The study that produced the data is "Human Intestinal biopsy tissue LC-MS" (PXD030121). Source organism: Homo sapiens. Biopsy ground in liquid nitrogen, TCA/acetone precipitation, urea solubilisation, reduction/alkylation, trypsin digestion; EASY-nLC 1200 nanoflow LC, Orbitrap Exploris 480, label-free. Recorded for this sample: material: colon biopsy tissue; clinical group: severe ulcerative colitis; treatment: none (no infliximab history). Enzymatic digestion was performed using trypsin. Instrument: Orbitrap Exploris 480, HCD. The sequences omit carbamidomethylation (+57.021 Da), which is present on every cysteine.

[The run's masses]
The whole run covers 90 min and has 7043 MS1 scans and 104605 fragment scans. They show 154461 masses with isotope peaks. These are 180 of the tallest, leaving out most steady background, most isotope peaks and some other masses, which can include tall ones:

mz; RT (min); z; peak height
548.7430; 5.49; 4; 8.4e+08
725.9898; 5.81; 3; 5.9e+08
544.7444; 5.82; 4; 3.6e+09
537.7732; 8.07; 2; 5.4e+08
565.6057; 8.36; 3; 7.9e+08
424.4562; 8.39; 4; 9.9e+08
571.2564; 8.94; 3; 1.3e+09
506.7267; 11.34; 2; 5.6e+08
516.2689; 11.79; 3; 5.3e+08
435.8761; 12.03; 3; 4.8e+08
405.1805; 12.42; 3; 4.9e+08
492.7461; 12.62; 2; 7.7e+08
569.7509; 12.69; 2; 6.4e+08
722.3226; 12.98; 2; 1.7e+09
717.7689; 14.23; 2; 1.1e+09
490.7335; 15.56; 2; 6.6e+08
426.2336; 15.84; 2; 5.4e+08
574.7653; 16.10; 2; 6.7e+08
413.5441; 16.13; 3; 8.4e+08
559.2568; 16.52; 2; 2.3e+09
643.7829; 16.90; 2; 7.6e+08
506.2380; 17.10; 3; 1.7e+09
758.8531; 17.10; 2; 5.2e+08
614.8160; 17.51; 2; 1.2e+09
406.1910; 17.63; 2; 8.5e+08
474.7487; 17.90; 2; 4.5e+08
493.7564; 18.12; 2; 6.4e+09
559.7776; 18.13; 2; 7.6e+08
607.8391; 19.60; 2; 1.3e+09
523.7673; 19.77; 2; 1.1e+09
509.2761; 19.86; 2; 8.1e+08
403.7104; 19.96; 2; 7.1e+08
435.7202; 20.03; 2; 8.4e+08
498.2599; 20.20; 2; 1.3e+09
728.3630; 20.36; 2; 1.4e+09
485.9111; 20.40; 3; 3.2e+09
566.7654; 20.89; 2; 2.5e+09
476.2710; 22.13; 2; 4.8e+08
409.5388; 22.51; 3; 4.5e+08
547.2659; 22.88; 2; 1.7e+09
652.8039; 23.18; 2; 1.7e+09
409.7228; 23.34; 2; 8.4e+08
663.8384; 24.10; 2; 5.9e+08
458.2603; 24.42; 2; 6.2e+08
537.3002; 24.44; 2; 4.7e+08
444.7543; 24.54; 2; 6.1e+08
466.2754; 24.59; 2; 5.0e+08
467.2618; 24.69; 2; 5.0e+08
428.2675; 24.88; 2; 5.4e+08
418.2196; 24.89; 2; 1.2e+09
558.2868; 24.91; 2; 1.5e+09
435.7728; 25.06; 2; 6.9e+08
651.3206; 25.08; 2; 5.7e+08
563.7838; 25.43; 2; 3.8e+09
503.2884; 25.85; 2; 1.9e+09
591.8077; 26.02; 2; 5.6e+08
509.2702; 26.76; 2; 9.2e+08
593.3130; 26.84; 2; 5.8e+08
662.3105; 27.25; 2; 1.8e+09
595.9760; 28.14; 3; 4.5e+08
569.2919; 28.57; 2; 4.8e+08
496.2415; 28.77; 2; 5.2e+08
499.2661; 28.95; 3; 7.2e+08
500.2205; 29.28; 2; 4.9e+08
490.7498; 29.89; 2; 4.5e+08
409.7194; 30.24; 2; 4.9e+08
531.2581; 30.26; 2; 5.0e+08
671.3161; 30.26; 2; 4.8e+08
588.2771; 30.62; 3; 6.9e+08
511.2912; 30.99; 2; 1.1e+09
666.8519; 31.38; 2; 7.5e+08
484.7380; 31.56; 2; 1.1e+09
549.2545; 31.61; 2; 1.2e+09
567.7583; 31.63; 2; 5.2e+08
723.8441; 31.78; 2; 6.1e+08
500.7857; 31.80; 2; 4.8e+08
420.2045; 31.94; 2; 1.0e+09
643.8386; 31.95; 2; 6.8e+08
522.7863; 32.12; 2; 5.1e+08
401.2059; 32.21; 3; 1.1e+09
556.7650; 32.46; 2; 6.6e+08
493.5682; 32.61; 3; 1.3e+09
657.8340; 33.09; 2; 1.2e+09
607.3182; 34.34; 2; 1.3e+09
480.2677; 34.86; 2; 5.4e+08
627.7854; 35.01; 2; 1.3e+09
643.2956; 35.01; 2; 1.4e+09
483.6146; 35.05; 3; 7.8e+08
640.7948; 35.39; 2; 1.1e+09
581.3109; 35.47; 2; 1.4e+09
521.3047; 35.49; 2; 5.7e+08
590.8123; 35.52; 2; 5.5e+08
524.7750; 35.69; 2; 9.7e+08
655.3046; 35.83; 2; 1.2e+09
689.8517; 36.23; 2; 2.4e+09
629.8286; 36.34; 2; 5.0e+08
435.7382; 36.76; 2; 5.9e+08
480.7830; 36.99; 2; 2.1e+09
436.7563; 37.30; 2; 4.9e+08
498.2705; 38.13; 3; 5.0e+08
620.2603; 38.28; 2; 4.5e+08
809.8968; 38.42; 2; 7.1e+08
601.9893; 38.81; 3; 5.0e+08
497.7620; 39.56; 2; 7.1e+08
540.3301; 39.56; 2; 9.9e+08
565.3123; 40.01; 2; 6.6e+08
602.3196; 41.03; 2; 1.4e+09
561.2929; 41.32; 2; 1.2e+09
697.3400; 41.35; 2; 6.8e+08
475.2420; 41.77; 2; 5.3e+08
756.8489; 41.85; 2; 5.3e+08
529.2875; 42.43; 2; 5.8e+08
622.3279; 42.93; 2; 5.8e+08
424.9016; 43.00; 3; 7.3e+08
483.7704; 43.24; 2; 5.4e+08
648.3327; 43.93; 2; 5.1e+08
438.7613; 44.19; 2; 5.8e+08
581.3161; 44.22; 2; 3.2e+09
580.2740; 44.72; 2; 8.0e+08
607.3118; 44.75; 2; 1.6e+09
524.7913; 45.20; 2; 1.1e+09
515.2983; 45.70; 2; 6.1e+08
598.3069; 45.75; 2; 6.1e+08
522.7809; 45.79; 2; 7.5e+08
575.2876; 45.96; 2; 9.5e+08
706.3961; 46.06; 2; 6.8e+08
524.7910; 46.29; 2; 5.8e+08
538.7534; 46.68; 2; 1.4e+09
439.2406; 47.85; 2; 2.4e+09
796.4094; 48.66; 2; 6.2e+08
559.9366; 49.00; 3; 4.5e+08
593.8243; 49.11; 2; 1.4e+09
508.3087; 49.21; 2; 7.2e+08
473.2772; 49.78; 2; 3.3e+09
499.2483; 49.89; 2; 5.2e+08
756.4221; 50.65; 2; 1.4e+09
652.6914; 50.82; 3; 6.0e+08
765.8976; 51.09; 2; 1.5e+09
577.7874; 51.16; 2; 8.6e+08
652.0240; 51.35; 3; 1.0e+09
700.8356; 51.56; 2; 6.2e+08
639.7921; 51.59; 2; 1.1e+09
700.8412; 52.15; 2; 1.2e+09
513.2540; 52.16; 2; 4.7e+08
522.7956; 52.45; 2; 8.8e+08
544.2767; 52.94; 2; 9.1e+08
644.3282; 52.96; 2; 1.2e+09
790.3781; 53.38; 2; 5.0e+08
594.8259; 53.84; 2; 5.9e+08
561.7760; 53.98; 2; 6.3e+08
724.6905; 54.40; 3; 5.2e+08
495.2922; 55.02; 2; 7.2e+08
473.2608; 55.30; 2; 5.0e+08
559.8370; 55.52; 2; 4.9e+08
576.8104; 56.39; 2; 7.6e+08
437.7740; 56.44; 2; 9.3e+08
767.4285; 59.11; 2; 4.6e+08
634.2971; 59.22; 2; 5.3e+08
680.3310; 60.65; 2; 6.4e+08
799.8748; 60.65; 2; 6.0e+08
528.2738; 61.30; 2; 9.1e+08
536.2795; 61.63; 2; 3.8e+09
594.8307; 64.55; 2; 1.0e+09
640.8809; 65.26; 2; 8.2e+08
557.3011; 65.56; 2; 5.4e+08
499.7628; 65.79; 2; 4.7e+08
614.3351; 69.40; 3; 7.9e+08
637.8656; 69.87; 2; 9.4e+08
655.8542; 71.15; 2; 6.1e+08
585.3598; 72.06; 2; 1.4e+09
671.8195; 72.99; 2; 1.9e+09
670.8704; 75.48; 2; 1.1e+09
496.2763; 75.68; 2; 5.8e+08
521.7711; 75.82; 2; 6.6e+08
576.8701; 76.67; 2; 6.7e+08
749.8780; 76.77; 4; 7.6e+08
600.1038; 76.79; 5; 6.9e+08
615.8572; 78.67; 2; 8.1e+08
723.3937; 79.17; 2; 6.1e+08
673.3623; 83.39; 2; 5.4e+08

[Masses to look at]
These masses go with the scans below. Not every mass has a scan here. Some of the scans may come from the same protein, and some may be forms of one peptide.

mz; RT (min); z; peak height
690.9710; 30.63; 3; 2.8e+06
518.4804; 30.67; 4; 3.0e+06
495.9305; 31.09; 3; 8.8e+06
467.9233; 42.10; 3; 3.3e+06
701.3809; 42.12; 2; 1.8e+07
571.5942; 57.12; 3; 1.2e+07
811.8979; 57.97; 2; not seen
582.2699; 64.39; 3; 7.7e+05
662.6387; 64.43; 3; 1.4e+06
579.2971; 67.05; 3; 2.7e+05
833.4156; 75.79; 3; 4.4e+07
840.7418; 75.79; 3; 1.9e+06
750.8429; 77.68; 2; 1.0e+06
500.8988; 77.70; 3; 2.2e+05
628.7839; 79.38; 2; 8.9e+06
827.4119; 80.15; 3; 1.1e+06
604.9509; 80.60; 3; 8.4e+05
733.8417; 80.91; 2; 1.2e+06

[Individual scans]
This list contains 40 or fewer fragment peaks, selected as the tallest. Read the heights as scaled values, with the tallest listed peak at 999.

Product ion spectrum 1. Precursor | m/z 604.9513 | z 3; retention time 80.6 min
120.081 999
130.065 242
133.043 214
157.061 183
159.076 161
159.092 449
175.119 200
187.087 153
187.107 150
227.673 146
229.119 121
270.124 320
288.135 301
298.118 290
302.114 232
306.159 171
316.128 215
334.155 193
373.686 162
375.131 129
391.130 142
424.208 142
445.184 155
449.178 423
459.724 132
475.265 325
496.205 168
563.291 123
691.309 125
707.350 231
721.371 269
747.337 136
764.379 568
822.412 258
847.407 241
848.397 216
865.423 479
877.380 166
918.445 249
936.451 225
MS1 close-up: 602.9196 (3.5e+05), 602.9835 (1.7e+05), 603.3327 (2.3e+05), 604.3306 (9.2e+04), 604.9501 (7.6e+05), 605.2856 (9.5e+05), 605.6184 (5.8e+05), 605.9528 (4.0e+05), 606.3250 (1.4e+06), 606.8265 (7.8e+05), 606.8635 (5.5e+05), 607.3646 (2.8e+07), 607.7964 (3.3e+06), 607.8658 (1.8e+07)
Fragment annotation:
ion	m/z
y1	175.119
y3	475.265
y5	707.350
y6	764.379
y7	865.423
y8	936.451
b2	316.128
b6	877.380
y6-NH3	747.337
y6-H2O++	373.686
y7-H2O	847.407
y7-NH3	848.397
y7-H2O++	424.208
y8-H2O	918.445
y8-H2O++	459.724
b2-H2O	298.118
b3-H2O	445.184
a2	288.135
internal-TG	159.076
internal-DL	229.119
internal-WD	302.114
internal-WF-CO	306.159
internal-WF	334.155
imm(F)	120.081
imm(W)	159.092
Best match: EWFWDLATGTMK(+43.01)ER
Certainty: strong, 90%

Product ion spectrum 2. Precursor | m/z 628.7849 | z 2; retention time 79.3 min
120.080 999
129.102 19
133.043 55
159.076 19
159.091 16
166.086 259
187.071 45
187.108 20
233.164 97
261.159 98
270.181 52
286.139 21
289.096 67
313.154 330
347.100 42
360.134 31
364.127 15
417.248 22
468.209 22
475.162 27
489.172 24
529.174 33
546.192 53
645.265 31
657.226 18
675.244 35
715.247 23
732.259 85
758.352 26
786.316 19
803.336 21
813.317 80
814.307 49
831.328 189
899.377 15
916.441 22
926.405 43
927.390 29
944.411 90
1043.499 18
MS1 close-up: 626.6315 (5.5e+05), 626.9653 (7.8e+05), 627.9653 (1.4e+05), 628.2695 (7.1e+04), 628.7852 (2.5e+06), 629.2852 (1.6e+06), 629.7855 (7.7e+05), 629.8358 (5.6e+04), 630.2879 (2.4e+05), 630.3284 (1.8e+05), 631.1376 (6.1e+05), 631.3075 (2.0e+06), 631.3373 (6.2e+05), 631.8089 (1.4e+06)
Fragment annotation:
ion	m/z
y1	166.086
y2	313.154
b2	187.071
b3	347.100
b4	475.162
b5	546.192
b6	675.244
b7	732.259
b8	831.328
b9	944.411
b5-NH3	529.174
b6-H2O	657.226
b8-H2O	813.317
b8-NH3	814.307
b9-H2O	926.405
b9-NH3	927.390
a2	159.076
a8	803.336
internal-LF-CO	233.164
internal-LF	261.159
internal-GVL	270.181
internal-EGV	286.139
internal-CQ	289.096
internal-CQA	360.134
internal-GVLF	417.248
internal-ECQA	489.172
imm(F)	120.080
imm(C(cam))	133.043
Best match: GECQAEGVLFF
Certainty: very strong, 99%

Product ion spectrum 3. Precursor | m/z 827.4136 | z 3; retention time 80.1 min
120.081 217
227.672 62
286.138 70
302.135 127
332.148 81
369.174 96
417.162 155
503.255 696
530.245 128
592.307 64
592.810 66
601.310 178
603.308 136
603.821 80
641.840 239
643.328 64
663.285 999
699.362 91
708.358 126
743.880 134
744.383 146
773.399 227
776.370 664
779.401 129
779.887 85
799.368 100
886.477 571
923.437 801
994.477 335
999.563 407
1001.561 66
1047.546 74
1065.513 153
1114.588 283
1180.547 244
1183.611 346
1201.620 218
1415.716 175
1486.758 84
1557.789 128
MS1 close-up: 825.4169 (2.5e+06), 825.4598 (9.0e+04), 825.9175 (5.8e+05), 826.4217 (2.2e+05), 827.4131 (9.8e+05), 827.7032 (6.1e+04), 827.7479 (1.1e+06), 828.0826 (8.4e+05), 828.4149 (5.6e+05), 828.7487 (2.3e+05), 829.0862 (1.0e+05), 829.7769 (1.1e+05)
Fragment annotation:
ion	m/z
y5	503.255
y6	663.285
y6++	332.148
y7	776.370
y8	923.437
y9	994.477
y10	1065.513
y11	1180.547
b3	286.138
b4	369.174
b8	773.399
b9	886.477
b10	999.563
b11	1114.588
b12	1201.620
b12++	601.310
b14	1415.716
b14++	708.358
b15	1486.758
b15++	743.880
b16	1557.789
b16++	779.401
b12-H2O	1183.611
b12-H2O++	592.307
b13-H2O++	641.840
b14-H2O++	699.362
internal-DSV	302.135
internal-DSVD	417.162
imm(F)	120.081
b12-H2O++ M+1	592.810
b15++ M+1	744.383
Best match: EVGT(-18.01)PHGIILDSVDAAFICPGSSR
Certainty: weak, 55%
Runners-up: EVGTPHGIILD(-18.01)SVDAAFICPGSSR, very weak, 20%; EVGTPHGIILDS(-18.01)VDAAFICPGSSR, very weak, 5%
The peaks do not settle the modification site.

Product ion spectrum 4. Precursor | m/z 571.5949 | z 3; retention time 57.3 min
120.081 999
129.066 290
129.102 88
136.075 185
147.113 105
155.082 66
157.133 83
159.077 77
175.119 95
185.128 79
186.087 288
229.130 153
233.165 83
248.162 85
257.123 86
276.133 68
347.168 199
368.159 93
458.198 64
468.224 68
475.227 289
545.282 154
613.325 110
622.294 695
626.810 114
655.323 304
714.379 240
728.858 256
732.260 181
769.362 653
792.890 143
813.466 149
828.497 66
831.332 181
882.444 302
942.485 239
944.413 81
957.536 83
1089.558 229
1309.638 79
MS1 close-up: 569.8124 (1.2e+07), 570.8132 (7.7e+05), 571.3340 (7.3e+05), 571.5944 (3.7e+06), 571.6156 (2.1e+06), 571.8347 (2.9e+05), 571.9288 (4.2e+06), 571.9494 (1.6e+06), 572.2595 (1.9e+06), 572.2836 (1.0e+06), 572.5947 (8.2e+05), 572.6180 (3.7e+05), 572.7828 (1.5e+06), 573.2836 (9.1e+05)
Relative to scan 2, the neutral mass is about 456.21 Da heavier. The peaks in common include scan 2's b7, b8 and b9. Shifted by that mass: that scan's y1 to 622.294 (y5 here), y2 to 769.362 (y6 here).
Fragment annotation:
ion	m/z
y1	175.119
y3	347.168
y4	475.227
y5	622.294
y6	769.362
y7	882.444
b7	732.260
b8	831.332
b9	944.413
y4-NH3	458.198
a2	159.077
internal-QG	186.087
internal-FQ	276.133
imm(F)	120.081
Best match: GECQAEGVLFFQGDR
Certainty: very strong, 99%

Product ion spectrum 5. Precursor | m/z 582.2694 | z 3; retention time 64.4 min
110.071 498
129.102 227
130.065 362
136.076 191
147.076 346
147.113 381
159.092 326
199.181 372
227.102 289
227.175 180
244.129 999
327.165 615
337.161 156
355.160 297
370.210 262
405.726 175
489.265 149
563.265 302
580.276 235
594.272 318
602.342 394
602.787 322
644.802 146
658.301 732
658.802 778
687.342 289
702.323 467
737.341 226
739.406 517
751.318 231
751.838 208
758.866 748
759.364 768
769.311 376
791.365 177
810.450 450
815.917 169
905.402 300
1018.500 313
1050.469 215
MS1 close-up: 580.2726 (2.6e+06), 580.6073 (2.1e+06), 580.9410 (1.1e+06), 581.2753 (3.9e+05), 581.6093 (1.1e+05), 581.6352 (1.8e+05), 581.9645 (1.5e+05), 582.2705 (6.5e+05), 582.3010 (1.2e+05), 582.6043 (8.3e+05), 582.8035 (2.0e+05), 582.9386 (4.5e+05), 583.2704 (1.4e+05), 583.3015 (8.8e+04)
Fragment annotation:
ion	m/z
y1	147.076
y2	244.129
b6	769.311
b9	1050.469
b10++	594.272
b11++	658.301
y2-NH3	227.102
internal-AHQ	337.161
imm(H)	110.071
imm(W)	159.092
b11++ M+1	658.802
Best match: DGWHSWPIAHQWPQ
Certainty: strong, 90%

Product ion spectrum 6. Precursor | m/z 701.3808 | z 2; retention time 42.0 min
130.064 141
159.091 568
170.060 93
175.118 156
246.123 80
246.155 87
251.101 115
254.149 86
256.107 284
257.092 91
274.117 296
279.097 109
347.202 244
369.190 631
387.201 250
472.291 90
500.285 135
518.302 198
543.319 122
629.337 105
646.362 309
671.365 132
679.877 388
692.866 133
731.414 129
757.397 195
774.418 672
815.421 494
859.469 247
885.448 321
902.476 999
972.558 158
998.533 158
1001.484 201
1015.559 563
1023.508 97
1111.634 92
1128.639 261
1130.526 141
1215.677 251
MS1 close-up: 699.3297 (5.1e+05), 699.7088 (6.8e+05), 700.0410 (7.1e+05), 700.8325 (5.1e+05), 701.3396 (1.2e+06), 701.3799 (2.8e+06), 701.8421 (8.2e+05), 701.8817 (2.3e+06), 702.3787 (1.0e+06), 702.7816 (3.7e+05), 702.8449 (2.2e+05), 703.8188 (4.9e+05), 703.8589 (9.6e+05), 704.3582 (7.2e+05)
Fragment annotation:
ion	m/z
y1	175.118
y2	246.155
y3	347.202
y4	518.302
y5	646.362
y6	774.418
y7	902.476
y8	1015.559
y9	1128.639
y10	1215.677
b2	274.117
b3	387.201
b4	500.285
y5-NH3	629.337
y6-NH3	757.397
y7-NH3	885.448
y8-NH3	998.533
b2-H2O	256.107
b3-H2O	369.190
a2	246.123
a4	472.291
precursor-NH3++	692.866
imm(W)	159.091
Best match: WSLLQQQK(+43.01)TAR
Certainty: strong, 90%

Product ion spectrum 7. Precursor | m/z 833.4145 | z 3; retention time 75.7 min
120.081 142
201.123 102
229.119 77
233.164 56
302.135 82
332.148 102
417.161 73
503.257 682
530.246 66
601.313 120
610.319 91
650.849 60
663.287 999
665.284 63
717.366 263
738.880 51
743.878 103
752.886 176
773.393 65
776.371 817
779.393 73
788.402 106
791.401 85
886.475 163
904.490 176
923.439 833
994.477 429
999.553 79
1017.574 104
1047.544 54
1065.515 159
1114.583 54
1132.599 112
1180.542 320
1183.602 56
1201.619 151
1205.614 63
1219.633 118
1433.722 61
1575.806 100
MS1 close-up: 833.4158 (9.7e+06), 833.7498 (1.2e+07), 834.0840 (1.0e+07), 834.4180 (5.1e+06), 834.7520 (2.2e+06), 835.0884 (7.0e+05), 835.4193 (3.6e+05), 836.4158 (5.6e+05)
Fragment annotation:
ion	m/z
y5	503.257
y6	663.287
y6++	332.148
y7	776.371
y8	923.439
y9	994.477
y10	1065.515
y11	1180.542
b2	229.119
b8	791.401
b9	904.490
b10	1017.574
b11	1132.599
b12	1219.633
b12++	610.319
b14	1433.722
b14++	717.366
b15++	752.886
b16	1575.806
b16++	788.402
b8-H2O	773.393
b9-H2O	886.475
b10-H2O	999.553
b11-H2O	1114.583
b12-H2O	1201.619
b12-H2O++	601.313
b13-H2O++	650.849
b15-H2O++	743.878
b16-H2O++	779.393
a2	201.123
internal-DSV	302.135
internal-DSVD	417.161
imm(F)	120.081
Best match: EVGTPHGIILDSVDAAFICPGSSR
Certainty: very strong, 99%

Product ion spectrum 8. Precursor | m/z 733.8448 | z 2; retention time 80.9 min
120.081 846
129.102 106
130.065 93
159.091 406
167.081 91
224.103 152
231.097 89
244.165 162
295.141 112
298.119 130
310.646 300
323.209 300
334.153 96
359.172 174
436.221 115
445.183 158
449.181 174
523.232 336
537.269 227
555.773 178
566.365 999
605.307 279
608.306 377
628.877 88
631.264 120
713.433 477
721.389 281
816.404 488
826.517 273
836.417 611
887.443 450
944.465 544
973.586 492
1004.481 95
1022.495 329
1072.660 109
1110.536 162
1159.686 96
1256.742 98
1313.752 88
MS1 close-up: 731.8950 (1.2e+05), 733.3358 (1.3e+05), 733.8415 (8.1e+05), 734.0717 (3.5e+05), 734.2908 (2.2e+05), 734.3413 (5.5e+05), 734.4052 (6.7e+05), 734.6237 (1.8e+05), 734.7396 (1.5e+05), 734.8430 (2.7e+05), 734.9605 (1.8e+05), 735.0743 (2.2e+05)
Fragment annotation:
ion	m/z
y4	436.221
y5	537.269
y6	608.306
y7	721.389
y8	836.417
y9	1022.495
b2	298.119
b3	445.183
b4	631.264
y1-H2O	129.102
y9-H2O	1004.481
internal-FWD	449.181
imm(F)	120.081
imm(W)	159.091
Best match: (-18.01)-EWFWDLATGTMK
Certainty: moderate, 75%

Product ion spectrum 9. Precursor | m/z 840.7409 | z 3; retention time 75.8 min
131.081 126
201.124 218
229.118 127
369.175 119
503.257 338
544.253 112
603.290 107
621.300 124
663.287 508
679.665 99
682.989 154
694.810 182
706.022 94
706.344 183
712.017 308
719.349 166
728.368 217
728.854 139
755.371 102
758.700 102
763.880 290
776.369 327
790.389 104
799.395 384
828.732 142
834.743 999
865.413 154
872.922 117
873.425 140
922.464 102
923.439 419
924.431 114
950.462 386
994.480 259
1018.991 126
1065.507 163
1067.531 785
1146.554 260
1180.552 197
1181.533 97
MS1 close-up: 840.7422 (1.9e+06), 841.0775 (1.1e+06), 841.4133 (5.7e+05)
Relative to scan 7, this peptide measures about 21.98 Da heavier. Shared peaks include scan 7's b2, y5, y6, y7, y8, y9, y10 and y11. Moved by the same mass, divided by the ion's charge: scan 7's b14++ to 728.368, b15++ to 763.880, b16++ to 799.395.
Fragment annotation:
ion	m/z
y5	503.257
y6	663.287
y7	776.369
y8	923.439
y9	994.480
y10	1065.507
y11	1180.552
y16++	865.413
y18++	950.462
y19++	1018.991
y20++	1067.531
y22++	1146.554
b2	229.118
b6	621.300
b14++	728.368
b15++	763.880
b16++	799.395
b17++	872.922
b4-H2O	369.175
b6-H2O	603.290
b14-H2O++	719.349
b16-H2O++	790.389
a2	201.124
precursor-H2O+++	834.743
b17++ M+1	873.425
Best match: EVGTPHGIILDSVDAAFICPGSSR + a sodium ion in place of a proton (+21.982 Da) (site open)
Certainty: strong, 90%

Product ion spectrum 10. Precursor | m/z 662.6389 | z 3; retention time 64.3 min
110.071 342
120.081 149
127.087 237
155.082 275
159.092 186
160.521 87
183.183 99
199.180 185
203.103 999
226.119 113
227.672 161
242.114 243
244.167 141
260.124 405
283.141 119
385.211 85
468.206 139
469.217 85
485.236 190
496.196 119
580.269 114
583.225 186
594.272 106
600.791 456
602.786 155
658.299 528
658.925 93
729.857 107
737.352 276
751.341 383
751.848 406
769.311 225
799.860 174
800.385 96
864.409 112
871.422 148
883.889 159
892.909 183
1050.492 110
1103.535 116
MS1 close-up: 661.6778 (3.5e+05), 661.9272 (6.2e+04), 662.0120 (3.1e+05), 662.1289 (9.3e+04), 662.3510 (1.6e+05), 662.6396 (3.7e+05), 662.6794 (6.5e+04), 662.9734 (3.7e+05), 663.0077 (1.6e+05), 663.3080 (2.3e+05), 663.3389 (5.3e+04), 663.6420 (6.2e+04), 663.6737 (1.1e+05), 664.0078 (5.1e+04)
Against scan 5, the neutral mass is about 241.11 Da heavier. Shared peaks include that scan's b6, b9, b10++ and b11++. Moved by the same mass: that scan's y2 to 485.236 (y5 here).
Fragment annotation:
ion	m/z
y2	203.103
y3	260.124
y5	485.236
b4	496.196
b5	583.225
b6	769.311
b9	1050.492
b10++	594.272
b11++	658.299
b12++	751.341
b13++	799.860
y3-H2O	242.114
y5-NH3	468.206
y10-NH3	1103.535
y11-NH3++	600.791
y13-NH3++	737.352
b15-NH3++	883.889
internal-GP-CO	127.087
internal-GP	155.082
internal-PQ	226.119
internal-PQG	283.141
internal-WPQG	469.217
imm(H)	110.071
imm(W)	159.092
b12++ M+1	751.848
Best match: DGWHSWPIAHQWPQGPS
Certainty: very strong, 99%

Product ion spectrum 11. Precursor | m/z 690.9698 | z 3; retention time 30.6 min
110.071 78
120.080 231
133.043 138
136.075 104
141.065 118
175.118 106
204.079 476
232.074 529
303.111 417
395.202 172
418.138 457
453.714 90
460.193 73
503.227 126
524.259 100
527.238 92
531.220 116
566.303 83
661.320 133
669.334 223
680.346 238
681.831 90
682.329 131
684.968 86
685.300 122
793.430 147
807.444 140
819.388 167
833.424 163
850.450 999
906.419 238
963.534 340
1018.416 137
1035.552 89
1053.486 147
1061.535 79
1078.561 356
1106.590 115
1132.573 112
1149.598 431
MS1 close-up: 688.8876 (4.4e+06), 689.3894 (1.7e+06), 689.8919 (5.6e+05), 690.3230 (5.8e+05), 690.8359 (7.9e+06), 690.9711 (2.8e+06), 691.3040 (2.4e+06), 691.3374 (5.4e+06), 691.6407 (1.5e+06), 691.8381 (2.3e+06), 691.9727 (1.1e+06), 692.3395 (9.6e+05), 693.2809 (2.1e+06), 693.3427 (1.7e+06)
Fragment annotation:
ion	m/z
y1	175.118
y3	524.259
y4	661.320
y6	819.388
y7	906.419
y7++	453.714
y8	1053.486
b10	1018.416
precursor-H2O+++	684.968
precursor-NH3+++	685.300
imm(H)	110.071
imm(F)	120.080
imm(Y)	136.075
Best match: TSDNHGATYAFSGTHYWR
Certainty: strong, 90%

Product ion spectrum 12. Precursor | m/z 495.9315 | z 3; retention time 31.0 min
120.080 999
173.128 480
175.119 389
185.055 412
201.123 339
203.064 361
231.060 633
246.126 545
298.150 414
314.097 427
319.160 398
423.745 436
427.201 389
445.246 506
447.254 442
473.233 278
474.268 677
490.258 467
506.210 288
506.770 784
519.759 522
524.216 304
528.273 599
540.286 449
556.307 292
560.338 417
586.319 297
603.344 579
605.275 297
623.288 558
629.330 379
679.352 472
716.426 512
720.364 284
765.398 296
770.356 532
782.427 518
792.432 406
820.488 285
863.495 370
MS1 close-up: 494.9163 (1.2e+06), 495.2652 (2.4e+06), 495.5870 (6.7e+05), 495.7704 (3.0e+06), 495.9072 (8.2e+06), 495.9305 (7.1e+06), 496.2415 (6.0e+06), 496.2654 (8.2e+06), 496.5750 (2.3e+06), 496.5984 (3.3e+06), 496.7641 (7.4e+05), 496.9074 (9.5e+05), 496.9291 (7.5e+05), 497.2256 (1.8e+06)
Fragment annotation:
ion	m/z
y3	319.160
y4	490.258
y5	603.344
y6	716.426
y7	863.495
b5	524.216
b6	623.288
b7	770.356
y4-NH3	473.233
y5-NH3	586.319
b5-H2O	506.210
b6-H2O	605.275
imm(F)	120.080
Best match: QGHNSVFLIK(+43.01)GDK
Certainty: moderate, 75%
Runners-up: QGHNSVFLIKGDK(+43.01), very weak, 15%
The peaks do not settle the modification site.

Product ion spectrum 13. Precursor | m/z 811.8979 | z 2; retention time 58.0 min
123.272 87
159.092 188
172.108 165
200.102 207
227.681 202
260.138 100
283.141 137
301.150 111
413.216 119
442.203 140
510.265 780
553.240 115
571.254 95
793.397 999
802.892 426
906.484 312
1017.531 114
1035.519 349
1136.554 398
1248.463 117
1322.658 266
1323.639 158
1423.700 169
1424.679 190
Fragment annotation:
ion	m/z
y3	413.216
y4	510.265
y6	793.397
y7	906.484
y8	1035.519
y9	1136.554
y10	1322.658
y11	1423.700
b2	200.102
b3	301.150
y8-H2O	1017.531
b3-H2O	283.141
b5-NH3	571.254
a2	172.108
precursor-H2O++	802.892
imm(W)	159.092
Best match: QATWTELPWPHEK
Certainty: very strong, 99%

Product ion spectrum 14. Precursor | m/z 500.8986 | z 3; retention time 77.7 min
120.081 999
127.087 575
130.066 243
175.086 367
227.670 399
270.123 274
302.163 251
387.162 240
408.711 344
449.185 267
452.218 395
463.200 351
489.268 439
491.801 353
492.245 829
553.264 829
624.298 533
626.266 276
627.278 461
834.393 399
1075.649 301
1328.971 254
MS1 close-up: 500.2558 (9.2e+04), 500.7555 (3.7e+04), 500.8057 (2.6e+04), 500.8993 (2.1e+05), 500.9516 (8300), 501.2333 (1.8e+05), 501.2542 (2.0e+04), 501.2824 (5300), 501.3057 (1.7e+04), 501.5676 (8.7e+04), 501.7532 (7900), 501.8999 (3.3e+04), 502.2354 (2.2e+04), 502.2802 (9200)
Against scan 1, the neutral mass is about 312.16 Da lighter. Shifted by that mass: that scan's y6 to 452.218 (y4 here), y7 to 553.264 (y5 here), y8 to 624.298 (y6 here).
Fragment annotation:
ion	m/z
y4	452.218
y5	553.264
y6	624.298
b3	463.200
y5-CH4SO	489.268
y8-H2O	834.393
internal-FWD	449.185
imm(F)	120.081
Best match: EWFWDLATGTM(+15.99)K
Certainty: strong, 90%

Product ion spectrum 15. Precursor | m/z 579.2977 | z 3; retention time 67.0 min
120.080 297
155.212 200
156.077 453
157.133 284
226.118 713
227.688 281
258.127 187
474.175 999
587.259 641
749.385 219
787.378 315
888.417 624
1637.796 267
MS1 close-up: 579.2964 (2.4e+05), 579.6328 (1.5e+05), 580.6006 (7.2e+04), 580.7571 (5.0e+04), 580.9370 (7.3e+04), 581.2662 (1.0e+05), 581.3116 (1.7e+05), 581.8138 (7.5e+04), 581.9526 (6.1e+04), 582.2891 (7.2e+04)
Fragment annotation:
ion	m/z
y1	156.077
y4	474.175
y5	587.259
y7	787.378
y8	888.417
b7	749.385
a2	157.133
internal-PQ	226.118
Best match: ALPQPQNVTSLLGCTH
Certainty: strong, 90%

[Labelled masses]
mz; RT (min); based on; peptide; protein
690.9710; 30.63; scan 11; TSDNHGATYAFSGTHYWR; HPX
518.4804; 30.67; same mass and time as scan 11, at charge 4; TSDNHGATYAFSGTHYWR; HPX
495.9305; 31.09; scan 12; QGHNSVFLIK(+43.01)GDK (site uncertain); HPX
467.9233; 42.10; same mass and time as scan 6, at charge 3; WSLLQQQK(+43.01)TAR; KRT8 (or a close relative)
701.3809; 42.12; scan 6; WSLLQQQK(+43.01)TAR; KRT8 (or a close relative)
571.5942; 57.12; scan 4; GECQAEGVLFFQGDR; HPX
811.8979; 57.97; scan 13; QATWTELPWPHEK; HPX
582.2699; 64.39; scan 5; DGWHSWPIAHQWPQ; HPX
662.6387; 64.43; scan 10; DGWHSWPIAHQWPQGPS; HPX
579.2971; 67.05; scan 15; ALPQPQNVTSLLGCTH; HPX
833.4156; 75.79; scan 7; EVGTPHGIILDSVDAAFICPGSSR; HPX
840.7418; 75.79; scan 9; EVGTPHGIILDSVDAAFICPGSSR + a sodium ion in place of a proton (+21.982 Da) (site open); HPX
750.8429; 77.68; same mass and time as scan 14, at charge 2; EWFWDLATGTM(+15.99)K; HPX
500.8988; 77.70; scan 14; EWFWDLATGTM(+15.99)K; HPX
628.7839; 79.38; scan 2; GECQAEGVLFF; HPX
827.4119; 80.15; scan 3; EVGT(-18.01)PHGIILDSVDAAFICPGSSR (uncertain); HPX, if the peptide is right
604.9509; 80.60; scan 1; EWFWDLATGTMK(+43.01)ER; HPX
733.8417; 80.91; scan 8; (-18.01)-EWFWDLATGTMK (uncertain); HPX, if the peptide is right

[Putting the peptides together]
- Scans 1, 2, 4, 5, 7, 9, 10, 11, 12, 13, 14 and 15: 11 peptides of Hemopexin (HPX, P02790). These scans cover residues 103-115, 152-180, 267-284, 290-306, 348-371, 390-402 and 447-462 of its 462 residues. Scans 3 and 8 may belong here too.